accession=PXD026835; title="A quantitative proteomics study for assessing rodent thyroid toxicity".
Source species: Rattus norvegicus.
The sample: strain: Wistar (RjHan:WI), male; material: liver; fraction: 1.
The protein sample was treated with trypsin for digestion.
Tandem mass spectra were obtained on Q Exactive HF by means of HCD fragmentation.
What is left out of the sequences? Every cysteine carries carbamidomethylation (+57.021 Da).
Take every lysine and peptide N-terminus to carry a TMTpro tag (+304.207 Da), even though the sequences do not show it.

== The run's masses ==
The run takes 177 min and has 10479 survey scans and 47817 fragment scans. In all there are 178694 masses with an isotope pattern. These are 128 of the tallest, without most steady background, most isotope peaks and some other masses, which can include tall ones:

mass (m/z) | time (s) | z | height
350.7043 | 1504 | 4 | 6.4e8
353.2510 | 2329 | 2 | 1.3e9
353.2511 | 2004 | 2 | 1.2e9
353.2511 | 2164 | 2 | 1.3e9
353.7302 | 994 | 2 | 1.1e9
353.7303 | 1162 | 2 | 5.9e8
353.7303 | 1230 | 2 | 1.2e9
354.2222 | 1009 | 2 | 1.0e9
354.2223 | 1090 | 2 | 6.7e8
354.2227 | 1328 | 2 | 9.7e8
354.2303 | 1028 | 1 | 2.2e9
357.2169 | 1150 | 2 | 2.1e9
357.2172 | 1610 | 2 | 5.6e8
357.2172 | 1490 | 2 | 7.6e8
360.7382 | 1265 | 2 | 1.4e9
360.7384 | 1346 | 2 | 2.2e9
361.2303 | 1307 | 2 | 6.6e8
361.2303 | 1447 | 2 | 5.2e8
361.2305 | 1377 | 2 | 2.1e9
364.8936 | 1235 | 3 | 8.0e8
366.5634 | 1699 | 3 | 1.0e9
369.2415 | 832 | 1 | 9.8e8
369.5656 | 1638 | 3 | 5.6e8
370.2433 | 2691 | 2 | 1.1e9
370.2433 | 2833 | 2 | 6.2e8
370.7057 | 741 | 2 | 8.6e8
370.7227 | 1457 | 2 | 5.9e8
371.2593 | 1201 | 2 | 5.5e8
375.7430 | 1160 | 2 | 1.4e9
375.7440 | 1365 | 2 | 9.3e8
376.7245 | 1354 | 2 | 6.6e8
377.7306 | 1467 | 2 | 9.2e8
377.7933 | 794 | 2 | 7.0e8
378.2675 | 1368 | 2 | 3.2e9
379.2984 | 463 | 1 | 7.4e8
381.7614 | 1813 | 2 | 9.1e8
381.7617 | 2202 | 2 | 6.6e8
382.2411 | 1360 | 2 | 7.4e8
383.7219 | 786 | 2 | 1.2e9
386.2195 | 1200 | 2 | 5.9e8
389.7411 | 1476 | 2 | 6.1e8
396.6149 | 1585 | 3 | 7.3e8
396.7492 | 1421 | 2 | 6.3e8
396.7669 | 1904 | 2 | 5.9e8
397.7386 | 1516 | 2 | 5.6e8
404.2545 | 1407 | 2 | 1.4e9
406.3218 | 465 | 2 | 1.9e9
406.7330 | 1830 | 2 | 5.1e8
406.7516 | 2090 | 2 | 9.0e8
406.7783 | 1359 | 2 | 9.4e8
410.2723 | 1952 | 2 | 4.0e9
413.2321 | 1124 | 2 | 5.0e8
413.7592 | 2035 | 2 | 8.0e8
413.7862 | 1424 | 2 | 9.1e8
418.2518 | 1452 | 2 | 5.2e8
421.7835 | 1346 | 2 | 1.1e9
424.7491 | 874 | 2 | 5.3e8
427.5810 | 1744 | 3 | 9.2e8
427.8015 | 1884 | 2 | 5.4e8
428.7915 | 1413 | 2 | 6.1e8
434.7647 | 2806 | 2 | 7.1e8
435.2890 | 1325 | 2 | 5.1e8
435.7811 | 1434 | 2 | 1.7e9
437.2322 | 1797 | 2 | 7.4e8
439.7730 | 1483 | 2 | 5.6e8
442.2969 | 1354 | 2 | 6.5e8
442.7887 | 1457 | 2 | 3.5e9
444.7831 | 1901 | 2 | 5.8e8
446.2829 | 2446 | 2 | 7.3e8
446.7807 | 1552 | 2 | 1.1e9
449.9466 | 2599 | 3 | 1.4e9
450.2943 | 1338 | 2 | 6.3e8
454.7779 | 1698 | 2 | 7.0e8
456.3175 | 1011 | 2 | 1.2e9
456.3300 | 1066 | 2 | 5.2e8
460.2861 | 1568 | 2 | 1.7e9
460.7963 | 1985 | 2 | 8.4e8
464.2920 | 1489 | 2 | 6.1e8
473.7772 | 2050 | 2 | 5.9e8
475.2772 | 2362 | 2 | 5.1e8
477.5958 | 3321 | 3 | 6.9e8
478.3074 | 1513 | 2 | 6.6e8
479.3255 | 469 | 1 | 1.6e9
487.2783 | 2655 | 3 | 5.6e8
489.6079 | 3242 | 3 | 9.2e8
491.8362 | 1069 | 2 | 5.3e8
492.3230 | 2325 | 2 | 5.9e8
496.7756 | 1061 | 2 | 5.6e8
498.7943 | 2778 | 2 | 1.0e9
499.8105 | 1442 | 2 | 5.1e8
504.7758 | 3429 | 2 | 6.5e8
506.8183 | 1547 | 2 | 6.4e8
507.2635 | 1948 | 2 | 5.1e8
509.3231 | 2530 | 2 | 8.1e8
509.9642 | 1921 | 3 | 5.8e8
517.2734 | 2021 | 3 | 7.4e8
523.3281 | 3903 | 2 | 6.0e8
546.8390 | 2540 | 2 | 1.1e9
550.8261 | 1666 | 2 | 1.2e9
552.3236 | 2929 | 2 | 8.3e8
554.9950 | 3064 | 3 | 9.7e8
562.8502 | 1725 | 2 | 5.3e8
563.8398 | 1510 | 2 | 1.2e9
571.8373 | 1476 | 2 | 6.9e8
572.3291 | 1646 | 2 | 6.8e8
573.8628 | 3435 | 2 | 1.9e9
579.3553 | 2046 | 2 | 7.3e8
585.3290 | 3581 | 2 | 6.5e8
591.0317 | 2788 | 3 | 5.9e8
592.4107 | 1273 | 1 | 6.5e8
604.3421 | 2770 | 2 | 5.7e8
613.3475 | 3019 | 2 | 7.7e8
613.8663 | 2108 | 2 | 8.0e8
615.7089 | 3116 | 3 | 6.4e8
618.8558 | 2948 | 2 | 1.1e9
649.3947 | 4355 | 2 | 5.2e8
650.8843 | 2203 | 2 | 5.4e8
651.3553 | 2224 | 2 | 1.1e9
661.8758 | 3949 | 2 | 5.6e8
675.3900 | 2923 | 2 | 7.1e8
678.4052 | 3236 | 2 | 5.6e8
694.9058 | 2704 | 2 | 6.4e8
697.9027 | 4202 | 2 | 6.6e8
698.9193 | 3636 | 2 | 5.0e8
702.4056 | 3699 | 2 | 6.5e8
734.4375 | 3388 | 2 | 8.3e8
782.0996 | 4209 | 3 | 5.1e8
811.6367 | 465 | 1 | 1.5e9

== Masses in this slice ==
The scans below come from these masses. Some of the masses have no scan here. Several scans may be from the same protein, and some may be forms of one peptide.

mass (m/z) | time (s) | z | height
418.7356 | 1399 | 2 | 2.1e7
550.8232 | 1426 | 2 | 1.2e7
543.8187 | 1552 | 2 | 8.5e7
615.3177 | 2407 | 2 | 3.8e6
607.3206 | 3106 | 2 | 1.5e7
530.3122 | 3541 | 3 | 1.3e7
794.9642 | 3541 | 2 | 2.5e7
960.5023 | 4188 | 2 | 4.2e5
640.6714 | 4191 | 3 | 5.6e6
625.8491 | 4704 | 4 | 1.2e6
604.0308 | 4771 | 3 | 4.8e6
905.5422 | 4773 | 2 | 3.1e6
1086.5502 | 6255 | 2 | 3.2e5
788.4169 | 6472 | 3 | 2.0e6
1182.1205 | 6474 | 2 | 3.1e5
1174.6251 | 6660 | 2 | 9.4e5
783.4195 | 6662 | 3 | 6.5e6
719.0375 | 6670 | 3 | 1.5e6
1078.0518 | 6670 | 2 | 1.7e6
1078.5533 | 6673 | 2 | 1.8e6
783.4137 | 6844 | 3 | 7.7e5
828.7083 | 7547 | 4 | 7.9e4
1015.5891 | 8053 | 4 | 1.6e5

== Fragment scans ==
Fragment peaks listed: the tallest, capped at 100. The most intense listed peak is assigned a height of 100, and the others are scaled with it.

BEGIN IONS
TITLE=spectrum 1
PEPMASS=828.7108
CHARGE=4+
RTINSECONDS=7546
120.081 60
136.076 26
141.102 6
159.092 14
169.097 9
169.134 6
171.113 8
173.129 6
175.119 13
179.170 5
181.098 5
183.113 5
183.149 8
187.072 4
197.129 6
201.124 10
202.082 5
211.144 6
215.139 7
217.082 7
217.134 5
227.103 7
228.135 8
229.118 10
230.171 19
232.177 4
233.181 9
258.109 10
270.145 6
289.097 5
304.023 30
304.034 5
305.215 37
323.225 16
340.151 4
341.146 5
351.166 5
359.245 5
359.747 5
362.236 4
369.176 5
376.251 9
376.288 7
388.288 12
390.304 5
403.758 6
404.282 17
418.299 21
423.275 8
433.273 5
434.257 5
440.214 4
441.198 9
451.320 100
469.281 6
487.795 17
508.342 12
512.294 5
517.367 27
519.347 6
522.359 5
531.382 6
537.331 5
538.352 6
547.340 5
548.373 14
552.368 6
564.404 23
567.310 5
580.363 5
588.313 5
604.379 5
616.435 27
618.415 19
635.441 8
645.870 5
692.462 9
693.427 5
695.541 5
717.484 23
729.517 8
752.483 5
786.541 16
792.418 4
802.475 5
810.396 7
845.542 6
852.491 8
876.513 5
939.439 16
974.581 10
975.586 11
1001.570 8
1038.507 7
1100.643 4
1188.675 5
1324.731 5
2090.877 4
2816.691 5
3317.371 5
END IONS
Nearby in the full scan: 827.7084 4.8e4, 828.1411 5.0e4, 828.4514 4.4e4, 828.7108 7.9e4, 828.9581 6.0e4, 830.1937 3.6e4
Leading candidate: VLVIGLGNSGCDIAAELSHVAQQVIISSR selected as M+1 (prob. 90%)
Fragment annotation: 175.119 [y_1], 305.215 [tag ion], 376.288 [a_1], 404.282 [b_1], 517.367 [b_2], 616.435 [b_3], 729.517 [b_4], 786.541 [b_5], 802.475 [y_7], 1001.570 [y_9], 1100.643 [y_10], 1324.731 [y_12]

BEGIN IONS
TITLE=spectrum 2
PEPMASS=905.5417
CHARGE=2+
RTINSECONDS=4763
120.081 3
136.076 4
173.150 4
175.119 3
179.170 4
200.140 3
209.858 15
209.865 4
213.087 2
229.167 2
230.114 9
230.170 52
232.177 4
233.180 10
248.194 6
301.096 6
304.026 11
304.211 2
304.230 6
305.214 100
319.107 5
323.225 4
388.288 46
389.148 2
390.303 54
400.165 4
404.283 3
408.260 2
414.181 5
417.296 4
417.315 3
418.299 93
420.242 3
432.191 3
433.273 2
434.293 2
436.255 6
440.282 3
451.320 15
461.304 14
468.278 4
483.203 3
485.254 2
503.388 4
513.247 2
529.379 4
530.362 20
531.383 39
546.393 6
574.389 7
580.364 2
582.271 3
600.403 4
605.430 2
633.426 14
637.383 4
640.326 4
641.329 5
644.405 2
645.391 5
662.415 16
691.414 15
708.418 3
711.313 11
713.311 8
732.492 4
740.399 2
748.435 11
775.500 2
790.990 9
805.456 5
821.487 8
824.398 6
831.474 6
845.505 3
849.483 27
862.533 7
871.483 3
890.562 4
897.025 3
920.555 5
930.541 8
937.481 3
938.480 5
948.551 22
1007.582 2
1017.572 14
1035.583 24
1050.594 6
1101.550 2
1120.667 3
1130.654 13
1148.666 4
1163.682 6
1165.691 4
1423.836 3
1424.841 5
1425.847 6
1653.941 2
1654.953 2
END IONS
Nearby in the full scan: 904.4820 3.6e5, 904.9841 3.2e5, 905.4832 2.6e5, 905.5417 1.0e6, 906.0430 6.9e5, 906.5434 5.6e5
Leading candidate: ILCGTVSIKPN (prob. 99%)
Fragment annotation: 213.087 [y_2-NH3], 230.114 [y_2], 301.096 [int. CGT-H2O], 305.214 [tag ion], 319.107 [int. CGT], 390.303 [a_1], 418.299 [b_1], 432.191 [int. LCGT], 503.388 [a_2], 530.362 [int. KP], 531.383 [b_2], 546.393 [int. IK], 633.426 [int. SIK], 644.405 [y_3-H2O], 645.391 [y_3-NH3], 662.415 [y_3], 691.414 [b_3], 732.492 [int. VSIK], 748.435 [b_4], 775.500 [y_4], 790.990 [b_9(2+)], 821.487 [a_5], 831.474 [b_5-H2O], 845.505 [y_5-NH3], 849.483 [b_5], 862.533 [y_5], 897.025 [p-NH3(2+)], 920.555 [a_6], 930.541 [b_6-H2O], 948.551 [b_6], 1007.582 [a_7], 1017.572 [b_7-H2O], 1035.583 [b_7], 1120.667 [a_8], 1130.654 [b_8-H2O], 1148.666 [b_8]

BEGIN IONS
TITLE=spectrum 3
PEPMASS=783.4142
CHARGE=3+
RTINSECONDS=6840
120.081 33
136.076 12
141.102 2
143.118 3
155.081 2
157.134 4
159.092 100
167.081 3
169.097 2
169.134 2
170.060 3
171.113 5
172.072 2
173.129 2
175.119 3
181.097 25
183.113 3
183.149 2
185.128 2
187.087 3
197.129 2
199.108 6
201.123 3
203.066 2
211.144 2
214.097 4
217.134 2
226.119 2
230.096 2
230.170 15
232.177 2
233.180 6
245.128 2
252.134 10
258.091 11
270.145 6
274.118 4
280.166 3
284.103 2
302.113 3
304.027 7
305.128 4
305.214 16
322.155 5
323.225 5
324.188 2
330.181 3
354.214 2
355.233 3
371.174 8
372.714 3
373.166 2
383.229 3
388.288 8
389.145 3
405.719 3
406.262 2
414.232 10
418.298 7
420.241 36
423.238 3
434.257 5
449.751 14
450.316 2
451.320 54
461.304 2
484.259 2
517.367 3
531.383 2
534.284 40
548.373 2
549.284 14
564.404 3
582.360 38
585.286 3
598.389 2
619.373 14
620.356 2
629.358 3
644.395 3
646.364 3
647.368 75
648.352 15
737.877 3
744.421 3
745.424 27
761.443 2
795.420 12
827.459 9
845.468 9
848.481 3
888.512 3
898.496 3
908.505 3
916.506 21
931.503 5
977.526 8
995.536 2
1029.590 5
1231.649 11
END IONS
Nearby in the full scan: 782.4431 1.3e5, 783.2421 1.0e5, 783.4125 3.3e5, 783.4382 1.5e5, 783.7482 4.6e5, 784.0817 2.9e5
Leading candidate: N(deam)NLPTAISDWWYMK (prob. 98%)
Fragment annotation: 136.076 [imm. Y], 157.134 [int. AI-CO], 159.092 [imm. W], 171.113 [int. PT-CO], 173.129 [int. IS-CO], 181.097 [int. PT-H2O], 183.113 [int. IS-H2O], 183.149 [int. LP-CO], 185.128 [int. AI], 199.108 [int. PT], 201.123 [int. IS], 203.066 [int. SD], 211.144 [int. LP], 252.134 [int. PTA-H2O], 270.145 [int. PTA], 274.118 [int. DW-CO], 302.113 [int. DW], 305.214 [tag ion], 373.166 [int. WW], 383.229 [int. LPTA], 389.145 [int. SDW], 420.241 [b_1], 451.320 [y_1], 534.284 [b_2], 582.360 [y_2], 585.286 [int. PTAISD], 619.373 [a_3], 629.358 [b_3-H2O], 647.368 [b_3], 744.421 [b_4], 745.424 [y_3], 827.459 [b_5-H2O], 845.468 [b_5], 888.512 [a_6], 898.496 [b_6-H2O], 916.506 [b_6], 931.503 [y_4], 1029.590 [b_7], 1231.649 [b_9]

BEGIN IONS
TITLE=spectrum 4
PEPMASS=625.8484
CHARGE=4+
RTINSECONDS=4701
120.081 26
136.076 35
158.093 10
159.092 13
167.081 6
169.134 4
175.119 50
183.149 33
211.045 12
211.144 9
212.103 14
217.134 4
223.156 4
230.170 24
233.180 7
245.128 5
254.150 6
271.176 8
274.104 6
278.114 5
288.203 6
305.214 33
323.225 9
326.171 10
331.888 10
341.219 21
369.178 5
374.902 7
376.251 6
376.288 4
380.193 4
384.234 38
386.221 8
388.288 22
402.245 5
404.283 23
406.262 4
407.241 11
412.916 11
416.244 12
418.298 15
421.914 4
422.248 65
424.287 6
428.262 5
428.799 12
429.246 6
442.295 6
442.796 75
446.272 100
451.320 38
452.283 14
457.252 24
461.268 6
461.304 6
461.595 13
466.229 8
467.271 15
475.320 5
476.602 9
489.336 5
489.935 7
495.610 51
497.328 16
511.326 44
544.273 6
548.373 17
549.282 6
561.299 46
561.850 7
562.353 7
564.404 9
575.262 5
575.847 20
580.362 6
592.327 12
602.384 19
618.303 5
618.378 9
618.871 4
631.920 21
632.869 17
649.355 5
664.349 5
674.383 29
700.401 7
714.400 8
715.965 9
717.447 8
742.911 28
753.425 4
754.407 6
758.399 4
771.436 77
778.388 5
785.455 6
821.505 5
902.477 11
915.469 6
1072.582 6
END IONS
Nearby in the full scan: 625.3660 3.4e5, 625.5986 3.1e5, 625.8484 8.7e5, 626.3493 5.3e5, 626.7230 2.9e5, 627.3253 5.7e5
Leading candidate: FKHENYGLMPLN(deam)GTLR selected as M+1 (prob. 90%)
Fragment annotation: 120.081 [imm. F], 136.076 [imm. Y], 158.093 [y_1-NH3], 175.119 [y_1], 183.149 [int. PL-CO], 211.144 [int. PL], 271.176 [y_2-NH3], 274.104 [int. N(deam)GT], 278.114 [int. NY], 288.203 [y_2], 305.214 [tag ion], 326.171 [int. PLN(deam)], 341.219 [b_3(3+)], 384.234 [b_4(3+)], 386.221 [y_7(2+)], 422.248 [b_5(3+)], 424.287 [a_1], 428.262 [y_4-H2O], 429.246 [y_4-NH3], 442.796 [b_2(2+)], 446.272 [y_4], 452.283 [b_1], 476.602 [b_6(3+)], 495.610 [b_7(3+)], 511.326 [b_3(2+)], 544.273 [y_5-NH3], 561.299 [y_5], 575.847 [b_4(2+)], 632.869 [b_5(2+)], 674.383 [y_6], 714.400 [b_6(2+)], 742.911 [b_7(2+)], 753.425 [y_7-H2O], 754.407 [y_7-NH3], 771.436 [y_7], 902.477 [y_8], 1072.582 [y_10]

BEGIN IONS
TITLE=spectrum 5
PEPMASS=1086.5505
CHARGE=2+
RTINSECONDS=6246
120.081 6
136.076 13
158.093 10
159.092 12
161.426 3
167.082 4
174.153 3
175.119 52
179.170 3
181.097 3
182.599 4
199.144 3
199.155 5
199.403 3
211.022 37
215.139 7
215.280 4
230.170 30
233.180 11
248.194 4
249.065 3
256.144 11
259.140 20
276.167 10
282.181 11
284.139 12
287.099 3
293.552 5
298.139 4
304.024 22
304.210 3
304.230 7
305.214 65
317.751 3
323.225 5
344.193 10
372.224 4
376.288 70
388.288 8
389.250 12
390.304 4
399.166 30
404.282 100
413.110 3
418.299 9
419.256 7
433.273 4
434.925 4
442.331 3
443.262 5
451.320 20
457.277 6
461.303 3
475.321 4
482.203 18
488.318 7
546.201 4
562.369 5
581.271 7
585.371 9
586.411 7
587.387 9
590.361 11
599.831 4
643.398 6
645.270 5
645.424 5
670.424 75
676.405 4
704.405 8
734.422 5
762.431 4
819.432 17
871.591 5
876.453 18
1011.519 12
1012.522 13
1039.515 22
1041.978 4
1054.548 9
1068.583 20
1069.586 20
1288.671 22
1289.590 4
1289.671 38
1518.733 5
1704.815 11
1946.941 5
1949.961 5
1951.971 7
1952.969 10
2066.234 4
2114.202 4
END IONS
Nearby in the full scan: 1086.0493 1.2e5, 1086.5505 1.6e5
Leading candidate: VWNDGYPWDM(ox)VVITR selected as M+1 (prob. 99%)
Fragment annotation: 136.076 [imm. Y], 158.093 [y_1-NH3], 159.092 [imm. W], 175.119 [y_1], 259.140 [y_2-NH3], 276.167 [y_2], 287.099 [int. NDG], 305.214 [tag ion], 372.224 [y_3-NH3], 376.288 [a_1], 389.250 [y_3], 399.166 [int. PWD], 404.282 [b_1], 488.318 [y_4], 546.201 [int. PWDM(ox)], 562.369 [a_2], 587.387 [y_5], 590.361 [b_2], 645.270 [int. PWDM(ox)V], 670.424 [y_6-CH4SO], 676.405 [a_3], 704.405 [b_3], 734.422 [y_6], 819.432 [b_4], 876.453 [b_5], 1011.519 [a_6], 1012.522 [a_6 13C], 1039.515 [b_6], 1068.583 [y_9-CH4SO], 1069.586 [y_9-CH4SO 13C], 1288.671 [y_11-CH4SO], 1289.671 [y_11-CH4SO 13C]

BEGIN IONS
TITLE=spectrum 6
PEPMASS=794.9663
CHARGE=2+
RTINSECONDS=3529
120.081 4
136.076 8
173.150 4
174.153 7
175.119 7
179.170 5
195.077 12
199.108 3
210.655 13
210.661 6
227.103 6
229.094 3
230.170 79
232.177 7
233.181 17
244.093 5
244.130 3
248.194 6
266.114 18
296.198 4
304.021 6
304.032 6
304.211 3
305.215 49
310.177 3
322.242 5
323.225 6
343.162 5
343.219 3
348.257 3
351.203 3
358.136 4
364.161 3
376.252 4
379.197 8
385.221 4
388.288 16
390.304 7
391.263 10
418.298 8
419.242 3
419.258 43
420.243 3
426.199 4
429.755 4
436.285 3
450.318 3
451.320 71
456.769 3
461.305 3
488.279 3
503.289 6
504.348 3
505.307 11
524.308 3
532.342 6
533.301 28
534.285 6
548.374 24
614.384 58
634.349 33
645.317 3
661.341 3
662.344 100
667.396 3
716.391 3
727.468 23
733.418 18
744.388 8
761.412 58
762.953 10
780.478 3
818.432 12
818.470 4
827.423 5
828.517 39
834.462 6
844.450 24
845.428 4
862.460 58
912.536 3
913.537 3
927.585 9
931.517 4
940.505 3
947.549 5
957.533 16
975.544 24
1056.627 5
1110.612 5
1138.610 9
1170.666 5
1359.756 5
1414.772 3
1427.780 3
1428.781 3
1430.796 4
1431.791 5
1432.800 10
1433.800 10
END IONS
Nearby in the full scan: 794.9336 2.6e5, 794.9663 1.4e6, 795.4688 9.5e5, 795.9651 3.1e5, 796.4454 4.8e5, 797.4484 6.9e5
Leading candidate: NNEVTLYK (prob. 99%)
Fragment annotation: 136.076 [imm. Y], 244.093 [int. NE], 305.215 [tag ion], 343.162 [int. NEV], 391.263 [a_1], 419.258 [b_1], 451.320 [y_1], 505.307 [a_2], 533.301 [b_2], 614.384 [y_2], 634.349 [a_3], 645.317 [b_3-NH3], 662.344 [b_3], 727.468 [y_3], 733.418 [a_4], 744.388 [b_4-NH3], 761.412 [b_4], 828.517 [y_4], 834.462 [a_5], 844.450 [b_5-H2O], 845.428 [b_5-NH3], 862.460 [b_5], 927.585 [y_5], 947.549 [a_6], 957.533 [b_6-H2O], 975.544 [b_6], 1056.627 [y_6], 1110.612 [a_7], 1138.610 [b_7], 1170.666 [y_7]

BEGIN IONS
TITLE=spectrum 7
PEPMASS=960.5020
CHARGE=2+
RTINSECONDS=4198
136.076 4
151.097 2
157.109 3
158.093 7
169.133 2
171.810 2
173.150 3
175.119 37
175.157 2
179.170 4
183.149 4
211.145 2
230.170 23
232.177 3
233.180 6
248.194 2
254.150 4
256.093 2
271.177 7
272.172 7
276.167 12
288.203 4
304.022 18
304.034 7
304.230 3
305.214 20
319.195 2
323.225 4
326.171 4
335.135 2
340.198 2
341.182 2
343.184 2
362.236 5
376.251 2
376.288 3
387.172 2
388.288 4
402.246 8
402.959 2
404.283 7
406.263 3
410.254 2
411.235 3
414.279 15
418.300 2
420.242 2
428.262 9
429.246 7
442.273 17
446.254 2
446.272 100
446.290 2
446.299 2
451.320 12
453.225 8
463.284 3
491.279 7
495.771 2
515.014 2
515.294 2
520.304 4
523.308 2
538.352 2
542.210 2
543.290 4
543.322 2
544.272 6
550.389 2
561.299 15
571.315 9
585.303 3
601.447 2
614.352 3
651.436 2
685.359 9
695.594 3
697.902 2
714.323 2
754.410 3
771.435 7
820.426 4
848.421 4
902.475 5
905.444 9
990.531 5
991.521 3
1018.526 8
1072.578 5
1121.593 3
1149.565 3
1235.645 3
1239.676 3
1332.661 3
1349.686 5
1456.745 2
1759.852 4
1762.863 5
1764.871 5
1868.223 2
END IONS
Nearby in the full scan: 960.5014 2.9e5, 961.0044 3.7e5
Leading candidate: HENYGLMPLN(deam)GTLR (prob. 99%)
Fragment annotation: 136.076 [imm. Y], 157.109 [y_1-H2O], 158.093 [y_1-NH3], 175.119 [y_1], 183.149 [int. PL-CO], 211.145 [int. PL], 271.177 [y_2-NH3], 288.203 [y_2], 305.214 [tag ion], 326.171 [int. PLN(deam)], 335.135 [int. NYG], 414.279 [a_1], 428.262 [y_4-H2O], 429.246 [y_4-NH3], 442.273 [b_1], 446.272 [y_4], 543.290 [y_5-H2O], 543.322 [a_2], 544.272 [y_5-NH3], 561.299 [y_5], 571.315 [b_2], 685.359 [b_3], 754.410 [y_7-NH3], 771.435 [y_7], 820.426 [a_4], 848.421 [b_4], 902.475 [y_8], 905.444 [b_5], 990.531 [a_6], 1018.526 [b_6], 1072.578 [y_10], 1149.565 [b_7], 1235.645 [y_11], 1332.661 [y_12-NH3], 1349.686 [y_12]

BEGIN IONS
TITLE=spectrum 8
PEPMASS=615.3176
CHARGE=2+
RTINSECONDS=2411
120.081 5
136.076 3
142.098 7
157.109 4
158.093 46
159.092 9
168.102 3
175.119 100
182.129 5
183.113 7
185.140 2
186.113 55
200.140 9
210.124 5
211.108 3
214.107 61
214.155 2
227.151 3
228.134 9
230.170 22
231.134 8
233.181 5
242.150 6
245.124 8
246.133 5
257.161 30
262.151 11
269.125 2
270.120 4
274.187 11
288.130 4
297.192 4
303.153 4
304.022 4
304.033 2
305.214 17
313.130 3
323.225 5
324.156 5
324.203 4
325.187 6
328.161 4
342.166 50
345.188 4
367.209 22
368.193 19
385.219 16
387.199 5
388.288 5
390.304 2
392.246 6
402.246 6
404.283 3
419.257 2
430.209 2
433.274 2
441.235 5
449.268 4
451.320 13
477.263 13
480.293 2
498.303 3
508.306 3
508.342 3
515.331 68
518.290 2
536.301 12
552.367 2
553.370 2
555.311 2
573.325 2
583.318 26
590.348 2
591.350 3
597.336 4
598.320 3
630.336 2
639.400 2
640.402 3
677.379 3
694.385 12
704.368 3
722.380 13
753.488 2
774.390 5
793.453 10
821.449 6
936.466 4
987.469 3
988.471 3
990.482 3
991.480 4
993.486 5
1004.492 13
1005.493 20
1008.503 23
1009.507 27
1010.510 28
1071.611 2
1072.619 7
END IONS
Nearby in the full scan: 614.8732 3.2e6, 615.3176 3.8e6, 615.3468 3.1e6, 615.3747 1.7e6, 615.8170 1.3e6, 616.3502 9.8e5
Leading candidate: SGSWVM(ox)SR (prob. 99%)
Fragment annotation: 157.109 [y_1-H2O], 158.093 [y_1-NH3], 159.092 [imm. W], 175.119 [y_1], 245.124 [y_2-NH3], 262.151 [y_2], 305.214 [tag ion], 345.188 [y_3-CH4SO], 392.246 [b_1], 430.209 [int. GSWV], 449.268 [b_2], 508.306 [a_3], 518.290 [b_3-H2O], 536.301 [b_3], 583.318 [p-CH4SO(2+)], 630.336 [y_5-CH4SO], 694.385 [a_4], 704.368 [b_4-H2O], 722.380 [b_4], 774.390 [y_7-CH4SO], 793.453 [a_5], 821.449 [b_5]

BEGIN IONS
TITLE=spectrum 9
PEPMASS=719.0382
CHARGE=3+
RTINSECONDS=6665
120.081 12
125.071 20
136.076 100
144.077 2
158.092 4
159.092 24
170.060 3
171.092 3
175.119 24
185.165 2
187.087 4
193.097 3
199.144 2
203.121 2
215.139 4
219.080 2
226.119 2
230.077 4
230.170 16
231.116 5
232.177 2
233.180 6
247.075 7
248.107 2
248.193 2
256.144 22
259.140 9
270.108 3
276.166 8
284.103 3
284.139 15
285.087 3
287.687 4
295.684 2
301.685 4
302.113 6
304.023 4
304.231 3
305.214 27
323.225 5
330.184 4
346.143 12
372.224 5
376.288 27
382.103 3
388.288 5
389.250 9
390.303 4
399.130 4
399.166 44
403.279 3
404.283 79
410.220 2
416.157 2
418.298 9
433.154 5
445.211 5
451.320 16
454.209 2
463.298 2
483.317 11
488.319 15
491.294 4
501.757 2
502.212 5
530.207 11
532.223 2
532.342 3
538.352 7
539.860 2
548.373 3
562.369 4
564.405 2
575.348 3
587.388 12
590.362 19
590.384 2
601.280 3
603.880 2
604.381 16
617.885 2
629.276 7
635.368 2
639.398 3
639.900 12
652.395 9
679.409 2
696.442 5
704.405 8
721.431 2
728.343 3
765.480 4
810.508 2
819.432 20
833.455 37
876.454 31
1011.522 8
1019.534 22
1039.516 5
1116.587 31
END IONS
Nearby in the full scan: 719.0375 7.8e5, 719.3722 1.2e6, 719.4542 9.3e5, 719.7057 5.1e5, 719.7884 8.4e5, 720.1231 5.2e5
Leading candidate: VWNDGYPWDMVVITR (prob. 99%)
Fragment annotation: 136.076 [imm. Y], 158.092 [y_1-NH3], 159.092 [imm. W], 175.119 [y_1], 199.144 [int. VV], 203.121 [int. MV-CO], 215.139 [int. IT], 219.080 [int. DM-CO], 230.077 [int. ND], 231.116 [int. MV], 247.075 [int. DM], 256.144 [int. PW-CO], 259.140 [y_2-NH3], 276.166 [y_2], 284.139 [int. PW], 302.113 [int. WD], 305.214 [tag ion], 330.184 [int. MVV], 346.143 [int. DMV], 372.224 [y_3-NH3], 376.288 [a_1], 389.250 [y_3], 399.166 [int. PWD], 404.283 [b_1], 416.157 [int. WND], 433.154 [int. WDM], 445.211 [int. DMVV], 488.319 [y_4], 501.757 [y_8-NH3(2+)], 530.207 [int. PWDM], 532.223 [int. WDMV], 562.369 [a_2], 587.388 [y_5], 590.362 [b_2], 629.276 [int. PWDMV], 704.405 [b_3], 728.343 [int. PWDMVV], 819.432 [b_4], 833.455 [y_7], 876.454 [b_5], 1011.522 [a_6], 1019.534 [y_8], 1039.516 [b_6], 1116.587 [y_9]

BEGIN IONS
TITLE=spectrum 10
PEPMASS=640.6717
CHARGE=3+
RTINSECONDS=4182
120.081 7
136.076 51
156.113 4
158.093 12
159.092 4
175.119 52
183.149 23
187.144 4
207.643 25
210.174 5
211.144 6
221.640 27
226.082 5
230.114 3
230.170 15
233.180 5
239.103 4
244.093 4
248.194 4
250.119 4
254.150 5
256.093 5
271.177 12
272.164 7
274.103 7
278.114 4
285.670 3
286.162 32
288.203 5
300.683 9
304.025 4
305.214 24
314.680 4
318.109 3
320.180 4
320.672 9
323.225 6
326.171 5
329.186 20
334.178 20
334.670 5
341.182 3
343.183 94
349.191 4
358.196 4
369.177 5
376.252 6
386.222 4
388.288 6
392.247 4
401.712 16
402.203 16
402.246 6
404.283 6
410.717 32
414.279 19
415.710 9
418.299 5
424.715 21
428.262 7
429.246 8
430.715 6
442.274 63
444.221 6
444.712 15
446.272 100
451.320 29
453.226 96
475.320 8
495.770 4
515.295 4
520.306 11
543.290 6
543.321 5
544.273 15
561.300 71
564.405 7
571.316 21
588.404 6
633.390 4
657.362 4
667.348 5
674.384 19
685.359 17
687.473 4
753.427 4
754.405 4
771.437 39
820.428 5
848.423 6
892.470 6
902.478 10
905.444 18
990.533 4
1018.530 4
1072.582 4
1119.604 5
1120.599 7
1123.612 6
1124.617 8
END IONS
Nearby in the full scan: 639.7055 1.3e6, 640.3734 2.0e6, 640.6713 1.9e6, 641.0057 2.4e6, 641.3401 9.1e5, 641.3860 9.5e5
The same neutral mass as scan 7, at another charge and at about the same time. Recurring here: scan 7's b_6, y_1, y_2, y_4, y_5, y_7, y_8 and y_10.
Leading candidate: HENYGLMPLN(deam)GTLR (prob. 99%)
Fragment annotation: 136.076 [imm. Y], 158.093 [y_1-NH3], 175.119 [y_1], 183.149 [int. PL-CO], 211.144 [int. PL], 221.640 [b_1(2+)], 226.082 [int. EN-H2O], 244.093 [int. EN], 250.119 [int. NY-CO], 256.093 [int. N(deam)GT-H2O], 271.177 [y_2-NH3], 274.103 [int. N(deam)GT], 278.114 [int. NY], 286.162 [b_2(2+)], 288.203 [y_2], 305.214 [tag ion], 326.171 [int. PLN(deam)], 329.186 [y_6-NH3(2+)], 334.178 [b_3-H2O(2+)], 334.670 [b_3-NH3(2+)], 343.183 [b_3(2+)], 386.222 [y_7(2+)], 414.279 [a_1], 415.710 [b_4-H2O(2+)], 424.715 [b_4(2+)], 428.262 [y_4-H2O], 429.246 [y_4-NH3], 442.274 [b_1], 444.221 [b_5-H2O(2+)], 444.712 [b_5-NH3(2+)], 446.272 [y_4], 453.226 [b_5(2+)], 543.290 [y_5-H2O], 543.321 [a_2], 544.273 [y_5-NH3], 561.300 [y_5], 571.316 [b_2], 657.362 [a_3], 667.348 [b_3-H2O], 674.384 [y_6], 685.359 [b_3], 753.427 [y_7-H2O], 754.405 [y_7-NH3], 771.437 [y_7], 820.428 [a_4], 848.423 [b_4], 902.478 [y_8], 905.444 [b_5], 990.533 [a_6], 1018.530 [b_6], 1072.582 [y_10]

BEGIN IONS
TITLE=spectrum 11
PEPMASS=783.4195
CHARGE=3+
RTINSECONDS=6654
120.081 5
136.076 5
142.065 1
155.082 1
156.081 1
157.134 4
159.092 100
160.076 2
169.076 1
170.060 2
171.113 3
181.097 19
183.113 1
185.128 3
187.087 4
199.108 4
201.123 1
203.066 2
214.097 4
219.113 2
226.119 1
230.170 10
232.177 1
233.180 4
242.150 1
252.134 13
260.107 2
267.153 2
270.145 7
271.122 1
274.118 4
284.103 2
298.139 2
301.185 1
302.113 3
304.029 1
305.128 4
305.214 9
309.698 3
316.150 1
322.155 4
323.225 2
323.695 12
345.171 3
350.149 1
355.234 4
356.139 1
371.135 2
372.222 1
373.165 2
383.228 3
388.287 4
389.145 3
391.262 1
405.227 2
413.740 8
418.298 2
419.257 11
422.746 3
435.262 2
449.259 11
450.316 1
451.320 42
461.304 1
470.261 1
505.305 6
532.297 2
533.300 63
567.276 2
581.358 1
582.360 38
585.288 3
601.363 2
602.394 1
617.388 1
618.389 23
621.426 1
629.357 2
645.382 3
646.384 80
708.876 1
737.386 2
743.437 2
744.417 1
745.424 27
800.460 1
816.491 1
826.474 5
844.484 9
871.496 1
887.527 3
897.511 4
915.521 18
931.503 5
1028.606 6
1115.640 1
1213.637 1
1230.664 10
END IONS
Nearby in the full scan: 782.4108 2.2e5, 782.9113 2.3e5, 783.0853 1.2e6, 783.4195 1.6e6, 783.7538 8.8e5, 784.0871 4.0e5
Leading candidate: NNLPTAISDWWYMK selected as M+1 (prob. 99%)
Fragment annotation: 136.076 [imm. Y], 157.134 [int. AI-CO], 159.092 [imm. W], 171.113 [int. PT-CO], 181.097 [int. PT-H2O], 183.113 [int. IS-H2O], 185.128 [int. AI], 199.108 [int. PT], 201.123 [int. IS], 203.066 [int. SD], 252.134 [int. PTA-H2O], 270.145 [int. PTA], 274.118 [int. DW-CO], 298.139 [int. ISD-H2O], 302.113 [int. DW], 305.214 [tag ion], 316.150 [int. ISD], 322.155 [int. WY-CO], 345.171 [int. WW-CO], 350.149 [int. WY], 371.135 [int. SDW-H2O], 373.165 [int. WW], 383.228 [int. LPTA], 389.145 [int. SDW], 391.262 [a_1], 419.257 [b_1], 451.320 [y_1], 470.261 [int. PTAIS], 505.305 [a_2], 533.300 [b_2], 582.360 [y_2], 585.288 [int. PTAISD], 618.389 [a_3], 629.357 [b_3-NH3], 646.384 [b_3], 743.437 [b_4], 745.424 [y_3], 816.491 [a_5], 826.474 [b_5-H2O], 844.484 [b_5], 887.527 [a_6], 897.511 [b_6-H2O], 915.521 [b_6], 931.503 [y_4], 1028.606 [b_7], 1115.640 [b_8], 1213.637 [b_9-NH3], 1230.664 [b_9]

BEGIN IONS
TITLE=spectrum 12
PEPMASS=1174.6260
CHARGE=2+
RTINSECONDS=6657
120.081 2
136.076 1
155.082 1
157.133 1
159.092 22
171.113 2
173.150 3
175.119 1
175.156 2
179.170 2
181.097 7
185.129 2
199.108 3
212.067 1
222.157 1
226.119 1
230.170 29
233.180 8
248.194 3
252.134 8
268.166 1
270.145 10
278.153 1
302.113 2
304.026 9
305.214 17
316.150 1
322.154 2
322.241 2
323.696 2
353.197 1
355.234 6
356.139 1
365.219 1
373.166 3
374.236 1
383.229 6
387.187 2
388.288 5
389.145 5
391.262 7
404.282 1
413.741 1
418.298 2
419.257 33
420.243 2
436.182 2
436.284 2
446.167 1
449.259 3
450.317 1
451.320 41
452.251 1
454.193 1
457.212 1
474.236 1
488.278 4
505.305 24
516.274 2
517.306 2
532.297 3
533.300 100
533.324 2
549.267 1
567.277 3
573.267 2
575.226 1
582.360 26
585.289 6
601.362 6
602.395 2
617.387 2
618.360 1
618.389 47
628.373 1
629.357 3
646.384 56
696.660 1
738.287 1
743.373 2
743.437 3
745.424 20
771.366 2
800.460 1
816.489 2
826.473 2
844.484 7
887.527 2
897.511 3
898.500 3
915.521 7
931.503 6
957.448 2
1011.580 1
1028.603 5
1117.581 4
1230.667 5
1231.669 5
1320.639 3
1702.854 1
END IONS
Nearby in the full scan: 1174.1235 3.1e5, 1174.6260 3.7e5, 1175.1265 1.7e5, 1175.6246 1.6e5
Leading candidate: NNLPTAISDWWYMK selected as M+1 (prob. 99%)
Fragment annotation: 136.076 [imm. Y], 157.133 [int. AI-CO], 159.092 [imm. W], 171.113 [int. PT-CO], 181.097 [int. PT-H2O], 185.129 [int. AI], 199.108 [int. PT], 252.134 [int. PTA-H2O], 270.145 [int. PTA], 302.113 [int. DW], 305.214 [tag ion], 316.150 [int. ISD], 373.166 [int. WW], 383.229 [int. LPTA], 387.187 [int. AISD], 389.145 [int. SDW], 391.262 [a_1], 419.257 [b_1], 451.320 [y_1], 505.305 [a_2], 516.274 [b_2-NH3], 533.300 [b_2], 575.226 [int. SDWW], 582.360 [y_2], 585.289 [int. PTAISD], 618.389 [a_3], 628.373 [b_3-H2O], 629.357 [b_3-NH3], 646.384 [b_3], 743.373 [y_9-H2O(2+)], 743.437 [b_4], 745.424 [y_3], 816.489 [a_5], 826.473 [b_5-H2O], 844.484 [b_5], 887.527 [a_6], 897.511 [b_6-H2O], 898.500 [b_6-NH3], 915.521 [b_6], 931.503 [y_4], 1011.580 [b_7-NH3], 1028.603 [b_7], 1117.581 [y_5], 1230.667 [b_9], 1231.669 [b_9 13C]

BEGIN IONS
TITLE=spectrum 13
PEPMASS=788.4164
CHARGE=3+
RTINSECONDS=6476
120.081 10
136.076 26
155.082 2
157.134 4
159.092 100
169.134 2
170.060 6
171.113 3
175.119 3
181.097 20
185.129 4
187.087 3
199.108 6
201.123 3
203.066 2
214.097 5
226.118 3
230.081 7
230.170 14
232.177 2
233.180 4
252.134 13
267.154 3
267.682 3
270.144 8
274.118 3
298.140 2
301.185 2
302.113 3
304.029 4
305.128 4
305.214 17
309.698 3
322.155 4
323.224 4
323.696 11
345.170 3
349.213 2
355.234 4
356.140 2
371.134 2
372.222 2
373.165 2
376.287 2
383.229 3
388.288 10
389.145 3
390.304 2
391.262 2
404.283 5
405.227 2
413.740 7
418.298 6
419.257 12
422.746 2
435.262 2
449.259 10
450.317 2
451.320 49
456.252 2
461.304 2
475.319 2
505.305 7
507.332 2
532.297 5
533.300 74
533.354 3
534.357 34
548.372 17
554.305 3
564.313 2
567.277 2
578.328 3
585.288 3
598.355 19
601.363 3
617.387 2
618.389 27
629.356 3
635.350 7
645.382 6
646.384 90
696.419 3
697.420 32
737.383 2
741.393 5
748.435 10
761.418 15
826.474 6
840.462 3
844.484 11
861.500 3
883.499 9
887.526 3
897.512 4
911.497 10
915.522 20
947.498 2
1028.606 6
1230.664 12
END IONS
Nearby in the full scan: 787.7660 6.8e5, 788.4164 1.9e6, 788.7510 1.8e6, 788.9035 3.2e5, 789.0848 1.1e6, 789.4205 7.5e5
Leading candidate: NNLPTAISDWWYM(ox)K (prob. 99%)
Fragment annotation: 136.076 [imm. Y], 157.134 [int. AI-CO], 159.092 [imm. W], 171.113 [int. PT-CO], 181.097 [int. PT-H2O], 185.129 [int. AI], 199.108 [int. PT], 201.123 [int. IS], 203.066 [int. SD], 252.134 [int. PTA-H2O], 270.144 [int. PTA], 274.118 [int. DW-CO], 302.113 [int. DW], 305.214 [tag ion], 345.170 [int. WW-CO], 371.134 [int. SDW-H2O], 373.165 [int. WW], 383.229 [int. LPTA], 389.145 [int. SDW], 391.262 [a_1], 419.257 [b_1], 451.320 [y_1], 505.305 [a_2], 533.300 [b_2], 534.357 [y_2-CH4SO], 585.288 [int. PTAISD], 598.355 [y_2], 618.389 [a_3], 629.356 [b_3-NH3], 646.384 [b_3], 697.420 [y_3-CH4SO], 761.418 [y_3], 826.474 [b_5-H2O], 844.484 [b_5], 883.499 [y_4-CH4SO], 887.526 [a_6], 897.512 [b_6-H2O], 915.522 [b_6], 947.498 [y_4], 1028.606 [b_7], 1230.664 [b_9]

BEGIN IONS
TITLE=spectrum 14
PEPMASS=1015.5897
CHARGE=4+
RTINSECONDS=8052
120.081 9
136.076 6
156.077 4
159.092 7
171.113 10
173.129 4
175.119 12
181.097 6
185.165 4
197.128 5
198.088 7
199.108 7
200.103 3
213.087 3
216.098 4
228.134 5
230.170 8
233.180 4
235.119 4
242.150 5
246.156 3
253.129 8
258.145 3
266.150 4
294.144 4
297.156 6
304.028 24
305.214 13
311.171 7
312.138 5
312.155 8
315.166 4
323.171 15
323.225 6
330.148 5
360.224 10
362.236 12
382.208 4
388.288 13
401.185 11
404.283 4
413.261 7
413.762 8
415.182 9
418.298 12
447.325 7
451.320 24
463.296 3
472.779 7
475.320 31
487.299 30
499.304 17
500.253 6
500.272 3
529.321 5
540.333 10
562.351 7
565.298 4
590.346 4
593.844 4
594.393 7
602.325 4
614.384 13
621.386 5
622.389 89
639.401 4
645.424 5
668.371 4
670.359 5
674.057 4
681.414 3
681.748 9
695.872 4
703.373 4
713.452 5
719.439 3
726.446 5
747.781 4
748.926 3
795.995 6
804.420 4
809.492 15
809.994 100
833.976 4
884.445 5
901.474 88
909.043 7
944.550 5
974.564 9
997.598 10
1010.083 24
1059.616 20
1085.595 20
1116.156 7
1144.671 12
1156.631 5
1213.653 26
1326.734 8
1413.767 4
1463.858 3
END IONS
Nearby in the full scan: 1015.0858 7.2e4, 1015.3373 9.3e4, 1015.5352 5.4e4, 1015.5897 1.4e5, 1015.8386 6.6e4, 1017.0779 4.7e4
Leading candidate: GIFPPQLEKPTM(ox)AVIGLVQSLGAAIPTTDLQAR selected as M+2 (prob. 90%)
Fragment annotation: 120.081 [imm. F], 171.113 [int. AV], 175.119 [y_1], 181.097 [int. PT-H2O], 198.088 [int. QS-H2O], 199.108 [int. PT], 200.103 [int. QA], 216.098 [int. QS], 228.134 [int. VQ], 242.150 [int. QL], 246.156 [y_2], 258.145 [int. SLG], 297.156 [int. VQS-H2O], 305.214 [tag ion], 315.166 [int. VQS], 323.171 [int. PPQ], 362.236 [b_1], 415.182 [int. PTTD], 447.325 [a_2], 475.320 [b_2], 487.299 [y_4], 562.351 [int. EK], 565.298 [int. PPQLE], 594.393 [a_3], 602.325 [y_5], 622.389 [b_3], 703.373 [y_6], 719.439 [b_4], 804.420 [y_7], 809.994 [b_9(2+)], 884.445 [y_8-NH3], 901.474 [y_8], 909.043 [b_11(2+)], 944.550 [b_6], 997.598 [int. PPQLEK], 1085.595 [y_10], 1156.631 [y_11], 1213.653 [y_12], 1326.734 [y_13], 1413.767 [y_14]

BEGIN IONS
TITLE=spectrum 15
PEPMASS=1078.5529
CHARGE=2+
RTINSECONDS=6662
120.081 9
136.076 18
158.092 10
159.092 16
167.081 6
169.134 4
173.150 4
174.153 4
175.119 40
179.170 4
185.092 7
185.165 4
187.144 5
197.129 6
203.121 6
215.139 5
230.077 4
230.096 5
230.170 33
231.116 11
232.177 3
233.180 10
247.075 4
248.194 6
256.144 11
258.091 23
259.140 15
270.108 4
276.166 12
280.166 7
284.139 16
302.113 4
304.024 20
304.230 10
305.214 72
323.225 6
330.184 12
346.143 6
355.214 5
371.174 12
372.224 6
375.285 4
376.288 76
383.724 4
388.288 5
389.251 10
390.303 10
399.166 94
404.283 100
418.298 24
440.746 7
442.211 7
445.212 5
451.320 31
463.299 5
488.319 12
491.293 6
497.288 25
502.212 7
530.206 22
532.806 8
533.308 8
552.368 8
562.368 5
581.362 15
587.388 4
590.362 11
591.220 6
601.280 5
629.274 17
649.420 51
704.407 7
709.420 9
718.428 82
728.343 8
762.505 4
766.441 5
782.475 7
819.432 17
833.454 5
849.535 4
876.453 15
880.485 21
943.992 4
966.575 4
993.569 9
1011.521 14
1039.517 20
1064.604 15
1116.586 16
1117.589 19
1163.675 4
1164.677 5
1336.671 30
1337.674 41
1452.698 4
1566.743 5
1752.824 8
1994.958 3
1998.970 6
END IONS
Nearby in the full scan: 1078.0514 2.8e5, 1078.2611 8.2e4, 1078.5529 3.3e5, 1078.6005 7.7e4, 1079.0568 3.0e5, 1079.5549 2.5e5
Leading candidate: VWNDGYPWDMVVITR selected as M+1 (prob. 99%)
Fragment annotation: 136.076 [imm. Y], 158.092 [y_1-NH3], 159.092 [imm. W], 175.119 [y_1], 259.140 [y_2-NH3], 276.166 [y_2], 305.214 [tag ion], 330.184 [int. MVV], 346.143 [int. DMV], 372.224 [y_3-NH3], 376.288 [a_1], 389.251 [y_3], 399.166 [int. PWD], 404.283 [b_1], 445.212 [int. DMVV], 488.319 [y_4], 530.206 [int. PWDM], 562.368 [a_2], 587.388 [y_5], 590.362 [b_2], 629.274 [int. PWDMV], 704.407 [b_3], 718.428 [y_6], 728.343 [int. PWDMVV], 819.432 [b_4], 833.454 [y_7], 876.453 [b_5], 1011.521 [a_6], 1039.517 [b_6], 1116.586 [y_9], 1117.589 [y_9 13C], 1336.671 [y_11], 1337.674 [y_11 13C]

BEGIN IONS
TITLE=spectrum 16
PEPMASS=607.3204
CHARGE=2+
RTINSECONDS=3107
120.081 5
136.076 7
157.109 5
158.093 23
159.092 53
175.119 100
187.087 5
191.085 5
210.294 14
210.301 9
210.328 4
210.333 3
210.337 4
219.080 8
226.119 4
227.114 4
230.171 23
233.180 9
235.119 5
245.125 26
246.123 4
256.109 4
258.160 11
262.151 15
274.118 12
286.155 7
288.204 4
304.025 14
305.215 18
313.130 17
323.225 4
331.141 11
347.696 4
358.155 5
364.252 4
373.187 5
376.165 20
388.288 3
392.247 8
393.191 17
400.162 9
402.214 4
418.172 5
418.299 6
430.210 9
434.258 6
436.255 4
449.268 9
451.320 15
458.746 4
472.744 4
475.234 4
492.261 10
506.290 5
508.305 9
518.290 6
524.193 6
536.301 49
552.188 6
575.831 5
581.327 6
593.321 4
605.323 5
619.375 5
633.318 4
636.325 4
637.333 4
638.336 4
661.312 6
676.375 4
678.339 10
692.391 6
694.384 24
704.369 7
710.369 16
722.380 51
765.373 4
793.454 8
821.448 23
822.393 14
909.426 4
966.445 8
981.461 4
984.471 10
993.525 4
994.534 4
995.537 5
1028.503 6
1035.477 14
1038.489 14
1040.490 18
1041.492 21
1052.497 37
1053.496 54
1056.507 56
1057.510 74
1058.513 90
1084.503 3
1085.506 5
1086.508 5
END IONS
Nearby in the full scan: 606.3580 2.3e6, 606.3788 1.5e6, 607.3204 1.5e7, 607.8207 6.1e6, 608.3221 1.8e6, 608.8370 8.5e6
Against scan 8, this peptide measures about 15.99 Da lighter. The peaks in common include scan 8's b_1, b_2, b_3, b_4, b_5, y_1 and y_2.
Leading candidate: SGSWVMSR (prob. 99%)
Fragment annotation: 157.109 [y_1-H2O], 158.093 [y_1-NH3], 159.092 [imm. W], 175.119 [y_1], 245.125 [y_2-NH3], 262.151 [y_2], 305.215 [tag ion], 313.130 [int. GSW-H2O], 331.141 [int. GSW], 364.252 [a_1], 373.187 [int. SWV], 376.165 [y_3-NH3], 392.247 [b_1], 393.191 [y_3], 430.210 [int. GSWV], 449.268 [b_2], 475.234 [y_4-NH3], 492.261 [y_4], 508.305 [a_3], 518.290 [b_3-H2O], 536.301 [b_3], 661.312 [y_5-NH3], 678.339 [y_5], 694.384 [a_4], 704.369 [b_4-H2O], 722.380 [b_4], 765.373 [y_6], 793.454 [a_5], 821.448 [b_5], 822.393 [y_7]

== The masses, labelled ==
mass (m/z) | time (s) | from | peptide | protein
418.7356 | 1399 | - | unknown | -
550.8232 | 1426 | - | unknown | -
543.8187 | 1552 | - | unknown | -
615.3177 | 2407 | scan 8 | SGSWVM(ox)SR | Fmo3
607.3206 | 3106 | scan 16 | SGSWVMSR | Fmo3
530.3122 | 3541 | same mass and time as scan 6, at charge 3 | NNEVTLYK | Fmo3
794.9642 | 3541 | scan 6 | NNEVTLYK | Fmo3
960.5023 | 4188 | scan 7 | HENYGLMPLN(deam)GTLR | Fmo3
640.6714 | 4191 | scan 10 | HENYGLMPLN(deam)GTLR | Fmo3
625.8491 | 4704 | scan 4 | FKHENYGLMPLN(deam)GTLR selected as M+1 | Fmo3
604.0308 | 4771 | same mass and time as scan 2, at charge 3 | ILCGTVSIKPN | Fmo3
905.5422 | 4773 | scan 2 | ILCGTVSIKPN | Fmo3
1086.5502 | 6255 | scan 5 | VWNDGYPWDM(ox)VVITR selected as M+1 | Fmo3
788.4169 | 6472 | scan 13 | NNLPTAISDWWYM(ox)K | Fmo3
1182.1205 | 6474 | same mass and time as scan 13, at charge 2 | NNLPTAISDWWYM(ox)K | Fmo3
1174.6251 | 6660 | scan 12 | NNLPTAISDWWYMK selected as M+1 | Fmo3
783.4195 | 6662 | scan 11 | NNLPTAISDWWYMK selected as M+1 | Fmo3
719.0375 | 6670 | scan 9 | VWNDGYPWDMVVITR | Fmo3
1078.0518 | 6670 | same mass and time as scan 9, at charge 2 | VWNDGYPWDMVVITR | Fmo3
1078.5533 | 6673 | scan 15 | VWNDGYPWDMVVITR selected as M+1 | Fmo3
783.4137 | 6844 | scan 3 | N(deam)NLPTAISDWWYMK | Fmo3
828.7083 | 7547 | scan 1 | VLVIGLGNSGCDIAAELSHVAQQVIISSR selected as M+1 | Fmo3
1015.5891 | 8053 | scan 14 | GIFPPQLEKPTM(ox)AVIGLVQSLGAAIPTTDLQAR selected as M+2 | Fmo3

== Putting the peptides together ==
- Scans 1, 2, 3, 4, 5, 6, 7, 8, 9, 10, 11, 12, 13, 14, 15 and 16: 9 peptides of Flavin-containing monooxygenase 3 (Fmo3, Q9EQ76). These scans cover residues 187-238, 245-258, 264-279, 292-302 and 347-387 of its 531 residues.